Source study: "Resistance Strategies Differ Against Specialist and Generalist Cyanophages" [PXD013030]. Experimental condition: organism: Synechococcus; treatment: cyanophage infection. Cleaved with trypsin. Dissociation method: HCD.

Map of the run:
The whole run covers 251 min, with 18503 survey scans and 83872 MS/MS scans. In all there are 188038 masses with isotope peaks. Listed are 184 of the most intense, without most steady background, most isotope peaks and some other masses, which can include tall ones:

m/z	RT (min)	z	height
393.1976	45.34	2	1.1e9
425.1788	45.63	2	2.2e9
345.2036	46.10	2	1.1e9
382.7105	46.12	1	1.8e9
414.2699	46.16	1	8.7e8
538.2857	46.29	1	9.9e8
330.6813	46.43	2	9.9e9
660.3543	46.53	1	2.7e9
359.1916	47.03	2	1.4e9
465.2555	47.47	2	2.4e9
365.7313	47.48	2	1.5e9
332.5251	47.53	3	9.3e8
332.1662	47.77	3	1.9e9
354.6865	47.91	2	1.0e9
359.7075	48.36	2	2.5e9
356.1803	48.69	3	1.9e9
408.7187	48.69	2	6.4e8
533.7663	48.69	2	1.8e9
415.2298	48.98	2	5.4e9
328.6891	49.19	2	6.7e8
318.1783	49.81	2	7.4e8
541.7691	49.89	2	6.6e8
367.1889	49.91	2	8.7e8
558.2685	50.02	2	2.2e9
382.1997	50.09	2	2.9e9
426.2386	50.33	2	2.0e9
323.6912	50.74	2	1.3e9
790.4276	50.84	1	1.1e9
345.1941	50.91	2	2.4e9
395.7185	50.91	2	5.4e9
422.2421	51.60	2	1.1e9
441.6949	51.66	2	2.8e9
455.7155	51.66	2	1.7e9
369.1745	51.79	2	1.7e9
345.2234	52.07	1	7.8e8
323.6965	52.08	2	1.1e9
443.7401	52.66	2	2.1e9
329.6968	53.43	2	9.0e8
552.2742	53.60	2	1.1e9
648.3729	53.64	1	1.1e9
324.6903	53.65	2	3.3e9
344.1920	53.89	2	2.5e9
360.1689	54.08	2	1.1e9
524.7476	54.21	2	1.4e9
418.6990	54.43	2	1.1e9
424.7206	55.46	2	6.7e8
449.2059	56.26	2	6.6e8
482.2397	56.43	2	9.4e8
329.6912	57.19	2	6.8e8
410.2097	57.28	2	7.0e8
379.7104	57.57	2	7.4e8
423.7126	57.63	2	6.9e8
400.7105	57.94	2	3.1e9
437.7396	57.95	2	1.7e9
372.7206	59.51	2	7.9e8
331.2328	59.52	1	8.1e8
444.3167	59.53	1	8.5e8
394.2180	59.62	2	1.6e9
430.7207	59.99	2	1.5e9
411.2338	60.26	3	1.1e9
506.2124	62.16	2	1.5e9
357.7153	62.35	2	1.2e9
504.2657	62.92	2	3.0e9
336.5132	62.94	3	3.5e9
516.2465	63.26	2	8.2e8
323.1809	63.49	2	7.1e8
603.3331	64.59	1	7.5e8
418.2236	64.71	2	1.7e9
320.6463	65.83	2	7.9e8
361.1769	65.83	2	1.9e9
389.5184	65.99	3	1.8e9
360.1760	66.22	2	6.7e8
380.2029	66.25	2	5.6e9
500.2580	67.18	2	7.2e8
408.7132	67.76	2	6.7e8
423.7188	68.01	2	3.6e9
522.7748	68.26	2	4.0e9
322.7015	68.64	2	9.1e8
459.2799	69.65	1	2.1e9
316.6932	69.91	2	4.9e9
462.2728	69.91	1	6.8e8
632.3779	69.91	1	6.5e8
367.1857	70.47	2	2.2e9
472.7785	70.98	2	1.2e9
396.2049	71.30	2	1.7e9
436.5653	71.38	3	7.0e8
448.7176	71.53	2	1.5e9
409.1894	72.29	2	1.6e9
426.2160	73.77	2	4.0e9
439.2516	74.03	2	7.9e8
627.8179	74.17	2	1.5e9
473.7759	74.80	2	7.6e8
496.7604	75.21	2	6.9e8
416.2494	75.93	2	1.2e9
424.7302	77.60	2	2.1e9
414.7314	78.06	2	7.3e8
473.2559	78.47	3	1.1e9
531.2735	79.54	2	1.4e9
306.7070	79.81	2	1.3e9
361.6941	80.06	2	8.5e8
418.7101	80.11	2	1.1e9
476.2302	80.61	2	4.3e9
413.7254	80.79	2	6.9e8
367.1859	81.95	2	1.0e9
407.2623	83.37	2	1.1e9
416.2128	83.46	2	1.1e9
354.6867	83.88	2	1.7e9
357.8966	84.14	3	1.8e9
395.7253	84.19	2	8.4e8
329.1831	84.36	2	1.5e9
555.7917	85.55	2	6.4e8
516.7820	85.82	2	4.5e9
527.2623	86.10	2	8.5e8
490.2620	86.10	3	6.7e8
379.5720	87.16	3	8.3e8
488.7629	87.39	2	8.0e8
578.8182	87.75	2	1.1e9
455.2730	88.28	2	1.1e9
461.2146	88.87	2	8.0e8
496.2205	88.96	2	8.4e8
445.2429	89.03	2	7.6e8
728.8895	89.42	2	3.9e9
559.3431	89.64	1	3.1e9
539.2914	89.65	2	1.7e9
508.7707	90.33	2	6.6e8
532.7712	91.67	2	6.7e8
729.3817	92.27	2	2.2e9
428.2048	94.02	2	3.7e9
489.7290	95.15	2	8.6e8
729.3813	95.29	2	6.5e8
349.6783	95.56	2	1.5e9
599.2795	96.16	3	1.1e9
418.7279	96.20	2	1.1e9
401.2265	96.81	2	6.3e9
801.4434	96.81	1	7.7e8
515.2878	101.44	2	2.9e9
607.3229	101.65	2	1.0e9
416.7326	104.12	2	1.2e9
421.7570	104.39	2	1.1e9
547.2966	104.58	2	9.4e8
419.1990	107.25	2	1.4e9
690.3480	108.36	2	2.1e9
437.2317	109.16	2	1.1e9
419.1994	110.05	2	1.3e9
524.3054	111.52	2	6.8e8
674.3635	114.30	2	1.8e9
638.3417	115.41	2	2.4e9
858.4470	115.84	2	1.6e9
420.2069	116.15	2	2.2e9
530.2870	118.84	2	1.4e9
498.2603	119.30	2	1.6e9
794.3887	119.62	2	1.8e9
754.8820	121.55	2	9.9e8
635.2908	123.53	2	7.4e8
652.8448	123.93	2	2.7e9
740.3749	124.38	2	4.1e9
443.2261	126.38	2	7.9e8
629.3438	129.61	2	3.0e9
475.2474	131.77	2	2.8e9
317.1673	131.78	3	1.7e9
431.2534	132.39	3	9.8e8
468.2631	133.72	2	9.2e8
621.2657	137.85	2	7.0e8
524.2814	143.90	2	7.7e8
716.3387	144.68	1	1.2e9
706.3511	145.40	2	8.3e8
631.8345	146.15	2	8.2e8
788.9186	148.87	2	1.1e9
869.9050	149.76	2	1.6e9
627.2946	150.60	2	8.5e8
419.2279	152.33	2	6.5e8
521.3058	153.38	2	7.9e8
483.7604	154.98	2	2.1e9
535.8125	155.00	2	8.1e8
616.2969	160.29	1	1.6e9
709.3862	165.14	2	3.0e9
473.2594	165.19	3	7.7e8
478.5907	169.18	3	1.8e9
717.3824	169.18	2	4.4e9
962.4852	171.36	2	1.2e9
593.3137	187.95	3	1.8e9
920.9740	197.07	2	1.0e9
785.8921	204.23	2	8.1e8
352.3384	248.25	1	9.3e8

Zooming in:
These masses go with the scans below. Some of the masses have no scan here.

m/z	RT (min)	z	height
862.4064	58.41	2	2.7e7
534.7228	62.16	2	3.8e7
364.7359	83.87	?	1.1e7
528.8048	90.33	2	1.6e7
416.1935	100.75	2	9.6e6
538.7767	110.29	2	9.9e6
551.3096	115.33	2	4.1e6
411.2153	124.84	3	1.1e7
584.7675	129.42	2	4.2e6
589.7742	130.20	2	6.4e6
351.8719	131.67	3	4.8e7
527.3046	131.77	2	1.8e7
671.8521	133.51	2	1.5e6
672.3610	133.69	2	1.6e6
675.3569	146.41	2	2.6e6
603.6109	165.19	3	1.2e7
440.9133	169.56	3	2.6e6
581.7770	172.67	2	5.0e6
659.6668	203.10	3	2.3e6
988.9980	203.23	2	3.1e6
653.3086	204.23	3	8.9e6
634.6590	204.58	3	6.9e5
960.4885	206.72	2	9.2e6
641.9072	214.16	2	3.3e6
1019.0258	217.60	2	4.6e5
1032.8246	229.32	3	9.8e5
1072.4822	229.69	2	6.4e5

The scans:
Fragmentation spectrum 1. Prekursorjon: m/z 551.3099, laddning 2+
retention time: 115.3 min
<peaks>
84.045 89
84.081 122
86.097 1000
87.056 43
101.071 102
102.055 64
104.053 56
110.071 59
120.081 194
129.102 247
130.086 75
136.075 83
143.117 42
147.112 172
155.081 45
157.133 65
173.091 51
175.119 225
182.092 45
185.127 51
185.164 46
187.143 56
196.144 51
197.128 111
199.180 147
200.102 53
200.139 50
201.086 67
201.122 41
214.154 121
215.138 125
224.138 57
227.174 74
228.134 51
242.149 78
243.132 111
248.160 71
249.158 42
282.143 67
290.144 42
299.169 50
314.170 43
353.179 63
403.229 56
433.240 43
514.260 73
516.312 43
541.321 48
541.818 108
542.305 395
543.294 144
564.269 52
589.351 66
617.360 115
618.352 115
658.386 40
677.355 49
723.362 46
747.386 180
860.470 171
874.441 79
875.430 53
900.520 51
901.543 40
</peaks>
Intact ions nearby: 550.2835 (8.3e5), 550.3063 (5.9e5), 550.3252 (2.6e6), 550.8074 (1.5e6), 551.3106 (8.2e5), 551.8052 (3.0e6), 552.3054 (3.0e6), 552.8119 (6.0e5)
Assigned peaks: 147.112 (y1+), 248.160 (y2+), 747.386 (y6+), 860.470 (y7+), 242.149 (b2+), 129.102 (y1-H2O+), 130.086 (y1-NH3+), 224.138 (b2-H2O+), 723.362 (b6-H2O+), 101.071 (a1+), 214.154 (a2+), 542.305 (precursor-H2O++), 187.143 (internal LT-CO), 197.128 (internal LT-H2O), 199.180 (internal LI-CO), 215.138 (internal LT), 227.174 (internal LI), 243.132 (internal IE), 84.045 (imm(E-H2O)), 84.081 (imm(K-NH3)), 86.097 (imm(L/I)), 102.055 (imm(E))
First choice: QLIEEQLTK
Confidence: confident, 99%
Lower-ranked matches: -

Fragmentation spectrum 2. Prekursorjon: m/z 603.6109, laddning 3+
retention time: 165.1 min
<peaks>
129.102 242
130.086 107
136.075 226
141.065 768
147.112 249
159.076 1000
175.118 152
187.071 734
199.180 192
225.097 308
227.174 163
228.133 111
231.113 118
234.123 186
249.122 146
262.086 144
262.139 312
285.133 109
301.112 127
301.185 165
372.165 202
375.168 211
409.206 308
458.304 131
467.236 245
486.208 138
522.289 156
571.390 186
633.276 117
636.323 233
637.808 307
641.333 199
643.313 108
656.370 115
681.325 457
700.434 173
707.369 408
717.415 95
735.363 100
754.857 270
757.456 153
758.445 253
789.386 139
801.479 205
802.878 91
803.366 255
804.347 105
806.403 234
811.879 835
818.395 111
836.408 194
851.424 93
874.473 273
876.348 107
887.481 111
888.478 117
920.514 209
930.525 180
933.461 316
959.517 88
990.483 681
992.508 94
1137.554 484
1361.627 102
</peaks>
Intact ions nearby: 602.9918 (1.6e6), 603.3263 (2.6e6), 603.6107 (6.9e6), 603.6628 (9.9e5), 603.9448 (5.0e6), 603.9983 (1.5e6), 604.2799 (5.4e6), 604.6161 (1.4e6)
Assigned peaks: 147.112 (y1+), 262.139 (y2+), 409.206 (y3+), 522.289 (y4+), 707.369 (y6+), 836.408 (y7+), 933.461 (y8+), 467.236 (y8++), 990.483 (y9+), 1137.554 (y10+), 637.808 (y11++), 681.325 (y12++), 754.857 (y13++), 811.879 (y14++), 187.071 (b2+), 301.112 (b3+), 129.102 (y1-H2O+), 130.086 (y1-NH3+), 818.395 (y7-H2O+), 802.878 (y14-H2O++), 803.366 (y14-NH3++), 159.076 (a2+), 225.097 (internal SH), 228.133 (internal NL), 285.133 (internal HF), 372.165 (internal FSH), 486.208 (internal NFSH)
First choice: GENFSHFGPEANLFDK
Confidence: confident, 99%
Lower-ranked matches: -

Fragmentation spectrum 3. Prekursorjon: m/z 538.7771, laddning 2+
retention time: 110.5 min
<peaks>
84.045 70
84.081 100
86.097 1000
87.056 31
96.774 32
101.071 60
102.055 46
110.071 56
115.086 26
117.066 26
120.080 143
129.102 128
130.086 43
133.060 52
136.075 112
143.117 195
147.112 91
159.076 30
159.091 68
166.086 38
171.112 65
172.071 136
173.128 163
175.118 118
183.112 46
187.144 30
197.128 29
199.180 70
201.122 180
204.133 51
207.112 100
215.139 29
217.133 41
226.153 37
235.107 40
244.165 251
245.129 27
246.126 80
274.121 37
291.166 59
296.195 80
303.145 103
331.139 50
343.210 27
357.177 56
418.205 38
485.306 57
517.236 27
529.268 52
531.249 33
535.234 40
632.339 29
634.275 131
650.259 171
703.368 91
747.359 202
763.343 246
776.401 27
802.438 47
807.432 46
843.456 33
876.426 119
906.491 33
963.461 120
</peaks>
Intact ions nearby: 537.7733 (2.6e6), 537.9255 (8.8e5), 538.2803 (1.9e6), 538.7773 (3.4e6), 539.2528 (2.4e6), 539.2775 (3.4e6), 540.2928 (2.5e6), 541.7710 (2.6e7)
Assigned peaks: 147.112 (y1+), 291.166 (y3+), 535.234 (y5+), 650.259 (y6+), 763.343 (y7+), 876.426 (y8+), 963.461 (y9+), 201.122 (b2+), 129.102 (y1-H2O+), 130.086 (y1-NH3+), 183.112 (b2-H2O+), 296.195 (b3-H2O+), 173.128 (a2+), 84.045 (imm(E-H2O)), 84.081 (imm(K-NH3)), 86.097 (imm(L/I)), 102.055 (imm(E))
First choice: LSIIDEDGSK
Confidence: confident, 99%
Lower-ranked matches: -

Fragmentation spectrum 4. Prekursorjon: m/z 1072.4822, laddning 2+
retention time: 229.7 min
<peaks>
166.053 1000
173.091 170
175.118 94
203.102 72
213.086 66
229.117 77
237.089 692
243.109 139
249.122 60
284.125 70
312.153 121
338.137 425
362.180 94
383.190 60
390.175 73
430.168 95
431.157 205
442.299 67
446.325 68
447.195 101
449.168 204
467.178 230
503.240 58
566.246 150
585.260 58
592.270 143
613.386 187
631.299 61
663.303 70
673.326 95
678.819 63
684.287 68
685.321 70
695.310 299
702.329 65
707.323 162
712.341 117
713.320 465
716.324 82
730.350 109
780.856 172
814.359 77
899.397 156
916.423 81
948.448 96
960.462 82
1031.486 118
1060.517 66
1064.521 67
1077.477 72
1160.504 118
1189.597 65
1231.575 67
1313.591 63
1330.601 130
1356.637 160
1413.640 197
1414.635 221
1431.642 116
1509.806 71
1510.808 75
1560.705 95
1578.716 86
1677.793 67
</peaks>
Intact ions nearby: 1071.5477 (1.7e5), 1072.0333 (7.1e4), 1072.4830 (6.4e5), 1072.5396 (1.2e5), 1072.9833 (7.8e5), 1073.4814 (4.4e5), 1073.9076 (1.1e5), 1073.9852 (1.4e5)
Assigned peaks: 166.053 (y1+), 237.089 (y2+), 338.137 (y3+), 467.178 (y4+), 566.246 (y5+), 713.320 (y6+), 814.359 (y7+), 1414.635 (y12+), 243.109 (b3+), 390.175 (b4+), 447.195 (b5+), 730.350 (b8+), 916.423 (b9+), 1160.504 (b11+), 1330.601 (b13+), 1431.642 (b14+), 1578.716 (b15+), 1677.793 (b16+), 173.091 (y2-CH4SO+), 449.168 (y4-H2O+), 695.310 (y6-H2O+), 430.168 (b5-NH3+), 712.341 (b8-H2O+), 899.397 (b9-NH3+), 1313.591 (b13-NH3+), 1413.640 (b14-H2O+), 1560.705 (b15-H2O+), 362.180 (a4+), 229.117 (internal VE), 249.122 (internal TF), 431.157 (internal WDE), 585.260 (internal PSVWD)
First choice: AGNFGPSVWDEGLTFVETAM[Oxidation]
Confidence: confident, 99%
Lower-ranked matches: -

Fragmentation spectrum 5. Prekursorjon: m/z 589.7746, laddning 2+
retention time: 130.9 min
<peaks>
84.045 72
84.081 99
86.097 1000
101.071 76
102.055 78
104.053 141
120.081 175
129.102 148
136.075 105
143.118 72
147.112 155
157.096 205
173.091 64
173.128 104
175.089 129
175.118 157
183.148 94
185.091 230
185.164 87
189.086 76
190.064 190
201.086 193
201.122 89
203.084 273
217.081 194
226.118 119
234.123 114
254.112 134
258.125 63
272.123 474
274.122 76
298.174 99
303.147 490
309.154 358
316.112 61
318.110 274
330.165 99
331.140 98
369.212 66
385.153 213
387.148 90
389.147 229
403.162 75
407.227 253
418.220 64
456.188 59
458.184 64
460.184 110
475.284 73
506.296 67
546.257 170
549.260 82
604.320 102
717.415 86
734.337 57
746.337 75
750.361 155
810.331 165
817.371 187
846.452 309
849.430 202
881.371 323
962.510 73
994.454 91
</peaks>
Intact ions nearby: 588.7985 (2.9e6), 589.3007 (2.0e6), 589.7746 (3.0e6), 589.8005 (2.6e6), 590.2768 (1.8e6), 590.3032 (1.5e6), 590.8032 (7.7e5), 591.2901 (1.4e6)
Assigned peaks: 175.118 (y1+), 418.220 (y3+), 549.260 (y4+), 810.331 (y6+), 881.371 (y7+), 994.454 (y8+), 546.257 (y9++), 185.091 (b2+), 298.174 (b3+), 369.212 (b4+), 746.337 (y6-CH4SO+), 817.371 (y7-CH4SO+), 157.096 (a2+), 86.097 (imm(L/I)), 104.053 (imm(M))
First choice: SPIANM[Oxidation]MGWR
Confidence: probable, 95%
Lower-ranked matches: SPIANMM[Oxidation]GWR - unlikely, 5%

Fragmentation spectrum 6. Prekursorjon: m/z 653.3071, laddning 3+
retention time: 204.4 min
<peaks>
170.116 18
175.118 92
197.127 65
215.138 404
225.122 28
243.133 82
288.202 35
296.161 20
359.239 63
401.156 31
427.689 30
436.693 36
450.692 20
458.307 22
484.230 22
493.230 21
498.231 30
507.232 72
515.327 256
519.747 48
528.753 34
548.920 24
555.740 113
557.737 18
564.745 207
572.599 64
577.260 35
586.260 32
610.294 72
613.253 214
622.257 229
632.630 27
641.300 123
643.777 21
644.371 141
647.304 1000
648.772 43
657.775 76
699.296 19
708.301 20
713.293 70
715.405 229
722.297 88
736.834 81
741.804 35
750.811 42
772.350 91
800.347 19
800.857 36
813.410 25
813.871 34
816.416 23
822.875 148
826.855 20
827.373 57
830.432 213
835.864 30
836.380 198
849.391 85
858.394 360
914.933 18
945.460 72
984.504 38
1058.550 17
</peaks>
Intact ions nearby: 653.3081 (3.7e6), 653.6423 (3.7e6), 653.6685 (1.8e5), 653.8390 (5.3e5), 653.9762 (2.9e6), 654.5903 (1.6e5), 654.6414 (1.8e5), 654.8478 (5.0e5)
Assigned peaks: none made
First choice: no peptide assigned

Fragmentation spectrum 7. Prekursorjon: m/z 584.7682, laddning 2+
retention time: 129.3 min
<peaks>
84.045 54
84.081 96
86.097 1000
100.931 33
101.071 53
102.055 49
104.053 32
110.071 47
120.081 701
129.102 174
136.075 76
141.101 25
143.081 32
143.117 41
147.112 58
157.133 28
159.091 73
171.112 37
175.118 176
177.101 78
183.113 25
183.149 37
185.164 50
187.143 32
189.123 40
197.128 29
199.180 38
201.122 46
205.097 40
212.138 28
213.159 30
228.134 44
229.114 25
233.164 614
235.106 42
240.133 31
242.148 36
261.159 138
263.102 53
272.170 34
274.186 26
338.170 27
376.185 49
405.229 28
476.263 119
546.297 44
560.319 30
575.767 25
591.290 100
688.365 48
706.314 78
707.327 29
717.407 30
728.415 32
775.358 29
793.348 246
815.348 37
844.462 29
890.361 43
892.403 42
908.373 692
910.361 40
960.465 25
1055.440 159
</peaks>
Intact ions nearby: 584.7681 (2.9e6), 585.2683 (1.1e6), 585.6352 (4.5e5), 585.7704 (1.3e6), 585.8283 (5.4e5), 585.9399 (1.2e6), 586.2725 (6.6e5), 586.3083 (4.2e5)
Assigned peaks: 175.118 (y1+), 274.186 (y2+), 405.229 (y3+), 476.263 (y4+), 591.290 (y5+), 706.314 (y6+), 793.348 (y7+), 908.373 (y8+), 1055.440 (y9+), 261.159 (b2+), 376.185 (b3+), 890.361 (y8-H2O+), 233.164 (a2+), 575.767 (precursor-H2O++), 235.106 (internal FD-CO), 263.102 (internal FD), 86.097 (imm(L/I)), 104.053 (imm(M)), 120.081 (imm(F))
First choice: LFDSDDAMVR
Confidence: confident, 99%
Lower-ranked matches: -

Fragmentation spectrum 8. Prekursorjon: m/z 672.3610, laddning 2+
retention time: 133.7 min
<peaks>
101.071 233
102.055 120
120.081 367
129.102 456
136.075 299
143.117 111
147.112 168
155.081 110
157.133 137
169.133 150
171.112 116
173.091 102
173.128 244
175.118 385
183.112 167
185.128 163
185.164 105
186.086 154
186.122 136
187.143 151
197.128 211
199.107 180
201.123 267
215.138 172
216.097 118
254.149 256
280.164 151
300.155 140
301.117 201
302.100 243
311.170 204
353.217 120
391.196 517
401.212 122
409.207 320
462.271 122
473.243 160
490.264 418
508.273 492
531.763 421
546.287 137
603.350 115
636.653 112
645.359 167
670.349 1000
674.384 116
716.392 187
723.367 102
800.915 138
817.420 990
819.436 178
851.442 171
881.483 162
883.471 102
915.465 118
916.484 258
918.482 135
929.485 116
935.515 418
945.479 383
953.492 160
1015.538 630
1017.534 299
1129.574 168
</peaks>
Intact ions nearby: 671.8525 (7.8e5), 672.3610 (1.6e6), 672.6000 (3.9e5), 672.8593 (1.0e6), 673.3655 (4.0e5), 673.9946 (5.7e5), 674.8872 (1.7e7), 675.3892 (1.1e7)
Assigned peaks: 175.118 (y1+), 401.212 (y3+), 670.349 (y6+), 817.420 (y7+), 409.207 (y7++), 916.484 (y8+), 1017.534 (y9+), 508.273 (b5-H2O+), 102.055 (a1+), 199.107 (a2+), 120.081 (imm(F))
First choice: EPVTVFPATPER as its M+1 isotope
Confidence: probable, 90%
Lower-ranked matches: -

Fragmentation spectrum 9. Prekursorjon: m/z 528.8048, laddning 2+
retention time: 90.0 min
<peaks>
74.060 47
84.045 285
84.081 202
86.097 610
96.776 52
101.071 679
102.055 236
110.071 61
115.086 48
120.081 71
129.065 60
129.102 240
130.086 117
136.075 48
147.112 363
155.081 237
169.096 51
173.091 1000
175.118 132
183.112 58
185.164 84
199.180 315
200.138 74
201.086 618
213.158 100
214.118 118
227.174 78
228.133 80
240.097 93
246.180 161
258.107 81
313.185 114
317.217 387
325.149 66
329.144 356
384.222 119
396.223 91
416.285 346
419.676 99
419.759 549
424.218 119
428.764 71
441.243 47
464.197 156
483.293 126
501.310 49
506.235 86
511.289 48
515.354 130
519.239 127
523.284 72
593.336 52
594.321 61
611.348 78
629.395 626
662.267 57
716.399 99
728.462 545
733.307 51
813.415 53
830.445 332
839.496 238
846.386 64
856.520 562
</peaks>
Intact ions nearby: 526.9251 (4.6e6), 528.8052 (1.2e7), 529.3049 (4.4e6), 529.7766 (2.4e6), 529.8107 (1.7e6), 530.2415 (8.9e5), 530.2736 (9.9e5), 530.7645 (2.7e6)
Assigned peaks: 147.112 (y1+), 246.180 (y2+), 317.217 (y3+), 416.285 (y4+), 515.354 (y5+), 629.395 (y6+), 728.462 (y7+), 856.520 (y8+), 428.764 (y8++), 201.086 (b2+), 329.144 (b3+), 129.102 (y1-H2O+), 130.086 (y1-NH3+), 839.496 (y8-NH3+), 173.091 (a2+), 200.138 (internal QV-CO), 214.118 (internal VN), 228.133 (internal QV), 240.097 (internal EQ-H2O), 258.107 (internal EQ), 313.185 (internal VNV), 384.222 (internal NVVA), 441.243 (internal QVNV), 84.045 (imm(E-H2O)), 84.081 (imm(K-NH3)), 101.071 (imm(Q)), 102.055 (imm(E))
First choice: AEQVNVVAVK
Confidence: confident, 99%
Lower-ranked matches: -

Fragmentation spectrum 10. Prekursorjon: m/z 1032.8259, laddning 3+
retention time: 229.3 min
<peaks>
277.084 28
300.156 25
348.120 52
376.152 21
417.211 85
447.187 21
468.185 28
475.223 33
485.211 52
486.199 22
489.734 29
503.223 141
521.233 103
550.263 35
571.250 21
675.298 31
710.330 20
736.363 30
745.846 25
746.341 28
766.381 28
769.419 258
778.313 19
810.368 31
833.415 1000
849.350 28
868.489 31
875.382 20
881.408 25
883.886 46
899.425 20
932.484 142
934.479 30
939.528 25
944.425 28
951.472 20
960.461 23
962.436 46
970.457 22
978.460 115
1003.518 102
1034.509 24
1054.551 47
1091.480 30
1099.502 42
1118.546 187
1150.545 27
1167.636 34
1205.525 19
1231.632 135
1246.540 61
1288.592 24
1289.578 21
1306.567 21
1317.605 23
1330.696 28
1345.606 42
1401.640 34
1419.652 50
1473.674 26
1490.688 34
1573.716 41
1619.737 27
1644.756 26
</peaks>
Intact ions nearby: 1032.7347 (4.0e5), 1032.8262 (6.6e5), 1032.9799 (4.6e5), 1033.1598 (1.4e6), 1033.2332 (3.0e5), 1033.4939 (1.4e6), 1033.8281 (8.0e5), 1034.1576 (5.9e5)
Assigned peaks: 550.263 (y4+), 736.363 (y6+), 833.415 (y7+), 417.211 (y7++), 932.484 (y8+), 1003.518 (y9+), 1118.546 (y10+), 1231.632 (y11+), 1330.696 (y12+), 521.233 (b6+), 778.313 (b8+), 849.350 (b9+), 962.436 (b10+), 1091.480 (b11+), 1205.525 (b12+), 1306.567 (b13+), 1419.652 (b14+), 1490.688 (b15+), 1619.737 (b16+), 769.419 (y7-CH4SO+), 868.489 (y8-CH4SO+), 939.528 (y9-CH4SO+), 1054.551 (y10-CH4SO+), 1167.636 (y11-CH4SO+), 503.223 (b6-H2O+), 944.425 (b10-H2O+), 1401.640 (b14-H2O+), 1473.674 (b15-NH3+), 277.084 (internal EM[Oxidation]), 300.156 (internal IDA), 348.120 (internal AEM[Oxidation]), 376.152 (internal EM[Oxidation]V), 447.187 (internal AEM[Oxidation]V), 475.223 (internal M[Oxidation]VID), 571.250 (internal PC[Carbamidomethyl]ALE)
First choice: GTSFGAPC[Carbamidomethyl]ALENTLAEM[Oxidation]VIDAVPSVEM[Oxidation]VR
Confidence: confident, 99%
Lower-ranked matches: -

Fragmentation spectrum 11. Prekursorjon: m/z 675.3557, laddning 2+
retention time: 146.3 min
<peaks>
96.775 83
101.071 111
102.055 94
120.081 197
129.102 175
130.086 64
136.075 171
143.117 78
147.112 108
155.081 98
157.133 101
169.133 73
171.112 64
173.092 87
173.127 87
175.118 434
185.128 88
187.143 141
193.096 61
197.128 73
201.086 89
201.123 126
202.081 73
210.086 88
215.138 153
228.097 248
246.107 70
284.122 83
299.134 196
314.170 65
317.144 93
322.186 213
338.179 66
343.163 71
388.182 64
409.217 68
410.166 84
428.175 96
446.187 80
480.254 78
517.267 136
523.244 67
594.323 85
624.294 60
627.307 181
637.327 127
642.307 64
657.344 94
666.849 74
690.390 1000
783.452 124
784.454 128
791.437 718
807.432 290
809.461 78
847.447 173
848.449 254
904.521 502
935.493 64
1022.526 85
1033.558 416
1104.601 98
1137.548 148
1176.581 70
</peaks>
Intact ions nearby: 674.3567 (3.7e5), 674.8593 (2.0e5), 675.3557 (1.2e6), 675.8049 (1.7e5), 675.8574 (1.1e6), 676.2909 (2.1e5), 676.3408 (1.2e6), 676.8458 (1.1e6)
Assigned peaks: 175.118 (y1+), 338.179 (y2+), 409.217 (y3+), 480.254 (y4+), 690.390 (y6+), 791.437 (y7+), 904.521 (y8+), 1033.558 (y9+), 1104.601 (y10+), 246.107 (b3+), 317.144 (b4+), 446.187 (b5+), 594.323 (y11-H2O++), 228.097 (b3-H2O+), 299.134 (b4-H2O+), 428.175 (b5-H2O+), 642.307 (b7-H2O+), 155.081 (internal TA-H2O), 157.133 (internal LA-CO), 173.092 (internal TA), 185.128 (internal LA), 201.086 (internal AE), 314.170 (internal AEL), 102.055 (imm(E)), 136.075 (imm(Y))
First choice: GSTAELTPLAAYR
Confidence: confident, 99%
Lower-ranked matches: -
Apparently also in the isolation window: LTDSQGLTVDFR [z=2] - 215.138 (b2+), 322.186 (y2+), 637.327 (y5+), 807.432 (y7+), 935.493 (y8+), 1022.526 (y9+), 1137.548 (y10+)

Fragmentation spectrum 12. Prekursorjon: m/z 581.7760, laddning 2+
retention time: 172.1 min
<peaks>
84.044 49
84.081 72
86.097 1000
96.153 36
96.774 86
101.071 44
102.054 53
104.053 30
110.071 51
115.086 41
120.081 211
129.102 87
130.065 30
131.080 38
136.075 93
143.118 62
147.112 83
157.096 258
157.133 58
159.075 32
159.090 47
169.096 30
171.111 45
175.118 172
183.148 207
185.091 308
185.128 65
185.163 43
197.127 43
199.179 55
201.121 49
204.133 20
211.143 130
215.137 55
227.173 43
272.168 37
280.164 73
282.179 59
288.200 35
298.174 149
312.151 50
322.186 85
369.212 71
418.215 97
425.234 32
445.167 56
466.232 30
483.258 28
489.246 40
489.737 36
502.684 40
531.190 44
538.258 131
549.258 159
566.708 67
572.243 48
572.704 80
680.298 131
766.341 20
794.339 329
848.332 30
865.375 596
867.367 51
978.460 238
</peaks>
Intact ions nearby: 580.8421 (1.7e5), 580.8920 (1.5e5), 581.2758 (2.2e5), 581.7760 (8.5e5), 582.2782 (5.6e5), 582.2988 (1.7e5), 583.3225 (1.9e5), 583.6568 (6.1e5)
Compared with scan 5, the neutral mass is about 16.00 Da lighter. Shared peaks include scan 5's b2+, b3+, b4+, y1+, y3+ and y4+. Shifted by that mass, divided by the ion's charge: scan 5's y6+ to 794.339, y7+ to 865.375, y8+ to 978.460, y9++ to 538.258.
Assigned peaks: 175.118 (y1+), 418.215 (y3+), 549.258 (y4+), 680.298 (y5+), 794.339 (y6+), 865.375 (y7+), 978.460 (y8+), 489.737 (y8++), 538.258 (y9++), 185.091 (b2+), 298.174 (b3+), 369.212 (b4+), 483.258 (b5+), 280.164 (b3-H2O+), 466.232 (b5-NH3+), 157.096 (a2+), 157.133 (internal IA-CO), 183.148 (internal PI-CO), 185.128 (internal IA), 211.143 (internal PI), 282.179 (internal PIA), 86.097 (imm(L/I)), 104.053 (imm(M)), 159.090 (imm(W))
First choice: SPIANMMGWR
Confidence: confident, 99%
Lower-ranked matches: -

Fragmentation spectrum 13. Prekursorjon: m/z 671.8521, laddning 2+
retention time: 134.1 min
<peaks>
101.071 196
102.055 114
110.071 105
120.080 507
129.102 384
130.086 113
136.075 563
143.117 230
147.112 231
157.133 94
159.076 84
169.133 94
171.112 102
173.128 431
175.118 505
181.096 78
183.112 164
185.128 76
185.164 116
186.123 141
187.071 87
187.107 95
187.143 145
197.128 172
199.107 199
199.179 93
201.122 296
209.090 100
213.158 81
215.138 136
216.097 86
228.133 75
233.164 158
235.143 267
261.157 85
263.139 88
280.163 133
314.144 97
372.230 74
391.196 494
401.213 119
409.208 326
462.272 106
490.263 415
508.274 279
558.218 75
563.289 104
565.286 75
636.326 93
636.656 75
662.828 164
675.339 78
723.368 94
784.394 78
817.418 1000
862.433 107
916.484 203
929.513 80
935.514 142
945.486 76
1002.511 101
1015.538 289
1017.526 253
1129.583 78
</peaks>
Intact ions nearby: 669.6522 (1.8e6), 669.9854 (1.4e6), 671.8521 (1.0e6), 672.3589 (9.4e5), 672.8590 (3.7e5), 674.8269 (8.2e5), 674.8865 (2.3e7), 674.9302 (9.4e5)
Assigned peaks: 175.118 (y1+), 401.213 (y3+), 817.418 (y7+), 409.208 (y7++), 916.484 (y8+), 1017.526 (y9+), 209.090 (b2-H2O+), 508.274 (b5-H2O+), 102.055 (a1+), 199.107 (a2+), 120.080 (imm(F))
First choice: EPVTVFPATPER
Confidence: probable, 90%
Lower-ranked matches: -

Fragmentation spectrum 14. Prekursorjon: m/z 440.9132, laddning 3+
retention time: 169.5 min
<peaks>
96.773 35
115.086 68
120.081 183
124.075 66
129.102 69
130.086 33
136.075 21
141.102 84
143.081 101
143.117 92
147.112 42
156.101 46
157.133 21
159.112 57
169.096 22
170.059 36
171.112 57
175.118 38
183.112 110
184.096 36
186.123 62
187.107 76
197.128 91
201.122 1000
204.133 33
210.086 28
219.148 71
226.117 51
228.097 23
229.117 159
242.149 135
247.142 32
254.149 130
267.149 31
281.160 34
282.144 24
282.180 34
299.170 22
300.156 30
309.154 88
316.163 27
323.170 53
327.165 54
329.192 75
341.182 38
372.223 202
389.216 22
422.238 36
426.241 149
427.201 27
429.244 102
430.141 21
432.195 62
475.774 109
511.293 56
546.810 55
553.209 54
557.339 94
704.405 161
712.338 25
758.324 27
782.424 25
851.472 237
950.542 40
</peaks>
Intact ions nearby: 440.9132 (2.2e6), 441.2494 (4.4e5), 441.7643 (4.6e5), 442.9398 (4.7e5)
Assigned peaks: 147.112 (y1+), 372.223 (y3+), 557.339 (y4+), 704.405 (y5+), 851.472 (y6+), 426.241 (y6++), 950.542 (y7+), 475.774 (y7++), 511.293 (y8++), 546.810 (y9++), 229.117 (b2+), 300.156 (b3+), 129.102 (y1-H2O+), 130.086 (y1-NH3+), 282.144 (b3-H2O+), 201.122 (a2+), 115.086 (internal AA-CO), 143.081 (internal AA), 143.117 (internal AV-CO), 171.112 (internal AV), 219.148 (internal VF-CO), 226.117 (internal PQ), 242.149 (internal AAV), 247.142 (internal VF), 389.216 (internal AAVF), 120.081 (imm(F))
First choice: DLAAVFFK[Carbamidomethyl]PQK
Confidence: likely, 70%
Lower-ranked matches: none of these - unlikely, 30%

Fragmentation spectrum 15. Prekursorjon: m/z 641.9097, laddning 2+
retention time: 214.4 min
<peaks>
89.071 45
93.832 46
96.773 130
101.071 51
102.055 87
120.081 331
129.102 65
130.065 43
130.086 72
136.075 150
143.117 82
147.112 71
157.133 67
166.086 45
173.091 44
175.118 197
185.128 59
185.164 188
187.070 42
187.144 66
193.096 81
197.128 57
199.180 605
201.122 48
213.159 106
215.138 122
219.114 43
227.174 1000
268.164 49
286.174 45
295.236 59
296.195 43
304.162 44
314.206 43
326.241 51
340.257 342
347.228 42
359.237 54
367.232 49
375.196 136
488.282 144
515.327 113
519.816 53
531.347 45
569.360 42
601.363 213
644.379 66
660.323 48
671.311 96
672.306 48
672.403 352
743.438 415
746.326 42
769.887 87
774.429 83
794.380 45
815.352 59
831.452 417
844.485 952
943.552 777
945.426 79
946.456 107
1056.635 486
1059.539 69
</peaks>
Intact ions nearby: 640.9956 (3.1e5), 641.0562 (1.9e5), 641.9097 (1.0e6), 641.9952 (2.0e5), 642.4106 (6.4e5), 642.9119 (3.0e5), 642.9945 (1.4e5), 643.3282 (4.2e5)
Assigned peaks: 175.118 (y1+), 304.162 (y2+), 375.196 (y3+), 488.282 (y4+), 601.363 (y5+), 672.403 (y6+), 743.438 (y7+), 844.485 (y8+), 943.552 (y9+), 1056.635 (y10+), 227.174 (b2+), 340.257 (b3+), 519.816 (y10-H2O++), 199.180 (a2+), 157.133 (internal AL-CO), 173.091 (internal TA), 185.128 (internal AL), 185.164 (internal IV-CO), 201.122 (internal VT), 213.159 (internal IV), 296.195 (internal IVT-H2O), 314.206 (internal IVT), 326.241 (internal LIV), 102.055 (imm(E))
First choice: LLIVTAALLAER
Confidence: confident, 99%
Lower-ranked matches: -

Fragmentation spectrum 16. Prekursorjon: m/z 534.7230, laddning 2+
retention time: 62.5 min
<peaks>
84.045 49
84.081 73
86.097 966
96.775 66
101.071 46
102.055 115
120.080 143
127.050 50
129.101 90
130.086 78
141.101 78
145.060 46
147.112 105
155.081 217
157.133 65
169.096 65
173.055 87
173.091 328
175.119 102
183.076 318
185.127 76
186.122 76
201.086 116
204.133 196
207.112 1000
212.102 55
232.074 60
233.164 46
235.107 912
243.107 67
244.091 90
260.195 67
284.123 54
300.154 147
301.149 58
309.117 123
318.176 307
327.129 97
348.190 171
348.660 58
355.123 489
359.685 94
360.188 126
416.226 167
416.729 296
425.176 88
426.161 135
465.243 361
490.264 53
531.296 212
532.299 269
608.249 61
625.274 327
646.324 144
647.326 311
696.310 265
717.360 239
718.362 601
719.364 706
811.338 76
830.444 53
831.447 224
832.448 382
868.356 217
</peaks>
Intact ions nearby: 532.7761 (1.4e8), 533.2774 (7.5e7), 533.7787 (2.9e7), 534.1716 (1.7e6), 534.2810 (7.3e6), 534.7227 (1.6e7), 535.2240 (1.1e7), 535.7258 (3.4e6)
Assigned peaks: none made
First choice: no confident match

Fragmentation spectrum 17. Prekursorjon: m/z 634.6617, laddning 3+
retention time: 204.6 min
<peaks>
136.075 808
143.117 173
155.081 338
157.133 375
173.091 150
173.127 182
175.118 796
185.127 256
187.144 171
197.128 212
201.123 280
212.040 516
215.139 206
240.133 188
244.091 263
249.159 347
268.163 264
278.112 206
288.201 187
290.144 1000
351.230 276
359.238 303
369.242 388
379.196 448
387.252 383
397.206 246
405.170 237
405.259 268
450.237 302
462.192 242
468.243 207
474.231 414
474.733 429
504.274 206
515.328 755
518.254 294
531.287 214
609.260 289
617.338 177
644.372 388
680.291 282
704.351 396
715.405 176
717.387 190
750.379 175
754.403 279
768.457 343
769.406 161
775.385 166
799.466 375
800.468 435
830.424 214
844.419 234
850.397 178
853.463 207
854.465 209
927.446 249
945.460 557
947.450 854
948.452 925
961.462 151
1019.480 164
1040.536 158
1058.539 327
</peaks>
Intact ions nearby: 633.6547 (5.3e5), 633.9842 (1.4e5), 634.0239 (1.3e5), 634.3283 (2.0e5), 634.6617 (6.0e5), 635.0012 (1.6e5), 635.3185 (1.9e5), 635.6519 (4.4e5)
Assigned peaks: 175.118 (y1+), 288.201 (y2+), 359.238 (y3+), 515.328 (y5+), 644.372 (y6+), 715.405 (y7+), 945.460 (y9+), 1058.539 (y10+), 397.206 (b4+), 468.243 (b5+), 844.419 (b8+), 927.446 (y9-H2O+), 1040.536 (y10-H2O+), 379.196 (b4-H2O+), 450.237 (b5-H2O+), 197.128 (a2+), 268.163 (a3+), 136.075 (imm(Y))
First choice: E[Dehydrated]IATAYNVLDDAEGVALR
Confidence: possible, 50%
Lower-ranked matches: EIAT[Dehydrated]AYNVLDDAEGVALR - unlikely, 35%; none of these - unlikely, 15%

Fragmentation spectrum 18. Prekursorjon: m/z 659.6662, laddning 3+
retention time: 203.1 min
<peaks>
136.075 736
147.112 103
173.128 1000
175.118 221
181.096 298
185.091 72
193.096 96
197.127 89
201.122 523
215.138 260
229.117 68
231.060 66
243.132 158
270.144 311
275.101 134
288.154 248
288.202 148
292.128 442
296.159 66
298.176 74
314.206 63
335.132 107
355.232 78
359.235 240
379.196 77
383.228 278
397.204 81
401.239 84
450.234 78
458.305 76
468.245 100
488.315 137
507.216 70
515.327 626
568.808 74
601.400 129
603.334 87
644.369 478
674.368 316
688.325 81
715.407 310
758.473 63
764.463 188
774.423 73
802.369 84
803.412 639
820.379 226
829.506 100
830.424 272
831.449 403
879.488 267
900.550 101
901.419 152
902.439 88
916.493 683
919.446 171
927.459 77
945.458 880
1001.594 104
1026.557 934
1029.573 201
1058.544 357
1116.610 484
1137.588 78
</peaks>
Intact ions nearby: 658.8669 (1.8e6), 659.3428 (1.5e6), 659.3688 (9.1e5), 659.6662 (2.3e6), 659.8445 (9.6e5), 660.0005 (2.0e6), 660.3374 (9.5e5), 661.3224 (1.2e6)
Assigned peaks: none made
First choice: no reliable match

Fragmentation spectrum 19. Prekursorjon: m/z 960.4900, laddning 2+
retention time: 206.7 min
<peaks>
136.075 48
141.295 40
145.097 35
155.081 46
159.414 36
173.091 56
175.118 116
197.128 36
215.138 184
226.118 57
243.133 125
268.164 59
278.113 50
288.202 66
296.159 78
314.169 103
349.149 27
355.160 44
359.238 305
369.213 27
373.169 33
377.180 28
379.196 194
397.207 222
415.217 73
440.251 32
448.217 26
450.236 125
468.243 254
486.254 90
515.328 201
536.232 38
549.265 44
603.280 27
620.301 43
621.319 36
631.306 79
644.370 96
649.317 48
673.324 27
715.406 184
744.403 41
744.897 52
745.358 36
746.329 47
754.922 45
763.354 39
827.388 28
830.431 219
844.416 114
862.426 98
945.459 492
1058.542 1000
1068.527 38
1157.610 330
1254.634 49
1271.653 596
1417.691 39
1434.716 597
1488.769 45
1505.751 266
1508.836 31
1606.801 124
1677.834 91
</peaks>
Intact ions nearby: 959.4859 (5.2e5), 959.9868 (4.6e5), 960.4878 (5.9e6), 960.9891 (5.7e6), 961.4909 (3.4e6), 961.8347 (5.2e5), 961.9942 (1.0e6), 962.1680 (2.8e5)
Assigned peaks: 175.118 (y1+), 288.202 (y2+), 359.238 (y3+), 515.328 (y5+), 644.370 (y6+), 715.406 (y7+), 830.431 (y8+), 945.459 (y9+), 1058.542 (y10+), 1157.610 (y11+), 1271.653 (y12+), 1434.716 (y13+), 1505.751 (y14+), 1606.801 (y15+), 1677.834 (y16+), 243.133 (b2+), 314.169 (b3+), 415.217 (b4+), 486.254 (b5+), 649.317 (b6+), 763.354 (b7+), 862.426 (b8+), 1254.634 (y12-NH3+), 1417.691 (y13-NH3+), 296.159 (b3-H2O+), 397.207 (b4-H2O+), 468.243 (b5-H2O+), 631.306 (b6-H2O+), 746.329 (b7-NH3+), 844.416 (b8-H2O+), 215.138 (a2+), 621.319 (a6+), 145.097 (internal AT-CO), 155.081 (internal AT-H2O), 173.091 (internal AT), 278.113 (internal YN), 349.149 (internal AYN), 377.180 (internal YNV), 448.217 (internal AYNV), 136.075 (imm(Y))
First choice: EIATAYNVLDDAEGVALR
Confidence: confident, 99%
Lower-ranked matches: -

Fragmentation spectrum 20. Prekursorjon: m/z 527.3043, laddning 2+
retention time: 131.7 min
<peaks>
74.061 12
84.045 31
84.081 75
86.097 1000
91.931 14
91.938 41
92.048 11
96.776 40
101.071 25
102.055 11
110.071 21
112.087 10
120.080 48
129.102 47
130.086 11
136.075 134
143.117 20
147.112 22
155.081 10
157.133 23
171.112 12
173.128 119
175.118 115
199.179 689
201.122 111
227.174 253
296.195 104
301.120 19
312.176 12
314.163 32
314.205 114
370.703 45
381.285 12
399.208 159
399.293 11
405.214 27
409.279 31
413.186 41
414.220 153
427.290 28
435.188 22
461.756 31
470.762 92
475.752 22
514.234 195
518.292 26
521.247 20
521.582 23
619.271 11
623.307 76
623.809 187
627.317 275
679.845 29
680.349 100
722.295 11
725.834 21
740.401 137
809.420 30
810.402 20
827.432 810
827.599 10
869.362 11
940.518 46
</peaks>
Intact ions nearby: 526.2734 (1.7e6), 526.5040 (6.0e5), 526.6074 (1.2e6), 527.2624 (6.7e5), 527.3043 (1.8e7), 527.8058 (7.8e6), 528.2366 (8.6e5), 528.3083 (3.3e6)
Assigned peaks: 175.118 (y1+), 312.176 (y2+), 399.208 (y3+), 514.234 (y4+), 627.317 (y5+), 314.163 (y5++), 740.401 (y6+), 370.703 (y6++), 827.432 (y7+), 414.220 (y7++), 940.518 (y8+), 470.762 (y8++), 227.174 (b2+), 314.205 (b3+), 427.290 (b4+), 809.420 (y7-H2O+), 810.402 (y7-NH3+), 405.214 (y7-H2O++), 461.756 (y8-H2O++), 296.195 (b3-H2O+), 409.279 (b4-H2O+), 199.179 (a2+), 399.293 (a4+), 173.128 (internal LS-CO), 201.122 (internal LS), 86.097 (imm(L/I)), 110.071 (imm(H)), 112.087 (imm(R-NH3))
First choice: LLSLLDSHR
Confidence: confident, 99%
Lower-ranked matches: -

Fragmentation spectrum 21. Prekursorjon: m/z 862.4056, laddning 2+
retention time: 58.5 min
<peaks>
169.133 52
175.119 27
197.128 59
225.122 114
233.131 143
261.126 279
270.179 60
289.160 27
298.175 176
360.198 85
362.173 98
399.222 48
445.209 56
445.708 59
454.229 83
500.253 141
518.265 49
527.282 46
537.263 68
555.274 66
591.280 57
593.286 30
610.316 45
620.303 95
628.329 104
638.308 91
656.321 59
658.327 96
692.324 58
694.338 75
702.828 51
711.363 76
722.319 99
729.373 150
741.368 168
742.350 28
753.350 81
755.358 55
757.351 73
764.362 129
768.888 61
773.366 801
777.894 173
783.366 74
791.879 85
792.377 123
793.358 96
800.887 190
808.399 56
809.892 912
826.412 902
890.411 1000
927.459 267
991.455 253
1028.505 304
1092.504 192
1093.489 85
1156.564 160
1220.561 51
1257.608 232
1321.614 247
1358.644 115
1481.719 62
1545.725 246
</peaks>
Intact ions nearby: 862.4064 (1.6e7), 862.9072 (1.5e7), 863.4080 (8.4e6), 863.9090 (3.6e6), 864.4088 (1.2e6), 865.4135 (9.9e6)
Assigned peaks: none made
First choice: unknown

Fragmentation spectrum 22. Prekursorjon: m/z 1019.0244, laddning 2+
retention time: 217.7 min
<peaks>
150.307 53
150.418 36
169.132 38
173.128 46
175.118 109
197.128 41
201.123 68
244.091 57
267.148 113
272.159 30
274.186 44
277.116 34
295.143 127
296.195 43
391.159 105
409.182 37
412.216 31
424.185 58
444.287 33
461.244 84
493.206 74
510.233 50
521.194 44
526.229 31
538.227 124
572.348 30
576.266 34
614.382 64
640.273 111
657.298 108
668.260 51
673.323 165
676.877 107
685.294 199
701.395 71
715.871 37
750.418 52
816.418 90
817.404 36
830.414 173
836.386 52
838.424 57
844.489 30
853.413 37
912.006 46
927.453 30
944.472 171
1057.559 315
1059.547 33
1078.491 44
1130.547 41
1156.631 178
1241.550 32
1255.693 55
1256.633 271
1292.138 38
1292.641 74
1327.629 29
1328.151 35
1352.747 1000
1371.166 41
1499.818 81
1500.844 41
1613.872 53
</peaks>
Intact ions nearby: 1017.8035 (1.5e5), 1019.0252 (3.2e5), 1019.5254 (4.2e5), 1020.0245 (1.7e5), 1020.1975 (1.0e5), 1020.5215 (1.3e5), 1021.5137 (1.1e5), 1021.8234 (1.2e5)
Assigned peaks: 175.118 (y1+), 274.186 (y2+), 444.287 (y4+), 572.348 (y5+), 701.395 (y6+), 816.418 (y7+), 944.472 (y8+), 1057.559 (y9+), 1156.631 (y10+), 1255.693 (y11+), 1352.747 (y12+), 676.877 (y12++), 1499.818 (y13+), 750.418 (y13++), 295.143 (b2+), 424.185 (b3+), 538.227 (b4+), 685.294 (b5+), 927.453 (y8-NH3+), 267.148 (a2+), 510.233 (a4+), 657.298 (a5+), 169.132 (internal PV-CO), 197.128 (internal PV), 244.091 (internal EN), 277.116 (internal FE), 296.195 (internal PVV), 391.159 (internal FEN)
First choice: FFENFPVVLQDEQGIVR
Confidence: confident, 99%
Lower-ranked matches: -

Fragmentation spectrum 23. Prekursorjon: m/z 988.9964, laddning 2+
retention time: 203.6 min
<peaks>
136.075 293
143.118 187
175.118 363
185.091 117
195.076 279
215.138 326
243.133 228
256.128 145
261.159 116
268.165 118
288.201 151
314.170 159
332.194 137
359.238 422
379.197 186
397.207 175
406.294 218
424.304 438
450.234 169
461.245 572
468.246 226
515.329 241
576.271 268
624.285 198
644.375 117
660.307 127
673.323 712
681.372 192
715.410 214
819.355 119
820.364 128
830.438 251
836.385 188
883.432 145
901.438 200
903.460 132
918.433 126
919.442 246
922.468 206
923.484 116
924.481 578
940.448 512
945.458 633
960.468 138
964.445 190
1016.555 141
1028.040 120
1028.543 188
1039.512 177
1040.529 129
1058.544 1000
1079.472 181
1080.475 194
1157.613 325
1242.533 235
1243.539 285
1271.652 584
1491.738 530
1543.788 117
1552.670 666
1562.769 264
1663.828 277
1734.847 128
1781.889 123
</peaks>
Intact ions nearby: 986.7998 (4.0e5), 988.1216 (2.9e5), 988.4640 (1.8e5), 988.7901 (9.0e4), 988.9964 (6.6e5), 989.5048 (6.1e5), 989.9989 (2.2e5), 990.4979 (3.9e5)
Assigned peaks: none made
First choice: unknown

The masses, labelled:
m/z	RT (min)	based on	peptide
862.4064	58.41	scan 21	unlabelled
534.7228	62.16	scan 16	unlabelled
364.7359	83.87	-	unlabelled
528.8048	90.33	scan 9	AEQVNVVAVK
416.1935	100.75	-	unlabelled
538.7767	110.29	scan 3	LSIIDEDGSK
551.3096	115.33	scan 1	QLIEEQLTK
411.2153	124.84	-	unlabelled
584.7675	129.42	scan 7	LFDSDDAMVR
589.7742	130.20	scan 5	SPIANM[Oxidation]MGWR (site uncertain)
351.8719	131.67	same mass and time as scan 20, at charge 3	LLSLLDSHR
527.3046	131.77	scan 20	LLSLLDSHR
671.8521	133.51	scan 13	EPVTVFPATPER
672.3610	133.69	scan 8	EPVTVFPATPER as its M+1 isotope
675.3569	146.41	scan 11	GSTAELTPLAAYR
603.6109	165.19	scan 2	GENFSHFGPEANLFDK
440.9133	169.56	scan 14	DLAAVFFK[Carbamidomethyl]PQK (uncertain)
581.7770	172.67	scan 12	SPIANMMGWR
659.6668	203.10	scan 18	unlabelled
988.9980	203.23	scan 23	unlabelled
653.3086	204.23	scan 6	unlabelled
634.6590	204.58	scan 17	E[Dehydrated]IATAYNVLDDAEGVALR (site uncertain)
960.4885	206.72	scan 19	EIATAYNVLDDAEGVALR
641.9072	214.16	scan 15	LLIVTAALLAER
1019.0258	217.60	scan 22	FFENFPVVLQDEQGIVR
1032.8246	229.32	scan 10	GTSFGAPC[Carbamidomethyl]ALENTLAEM[Oxidation]VIDAVPSVEM[Oxidation]VR
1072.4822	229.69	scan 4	AGNFGPSVWDEGLTFVETAM[Oxidation]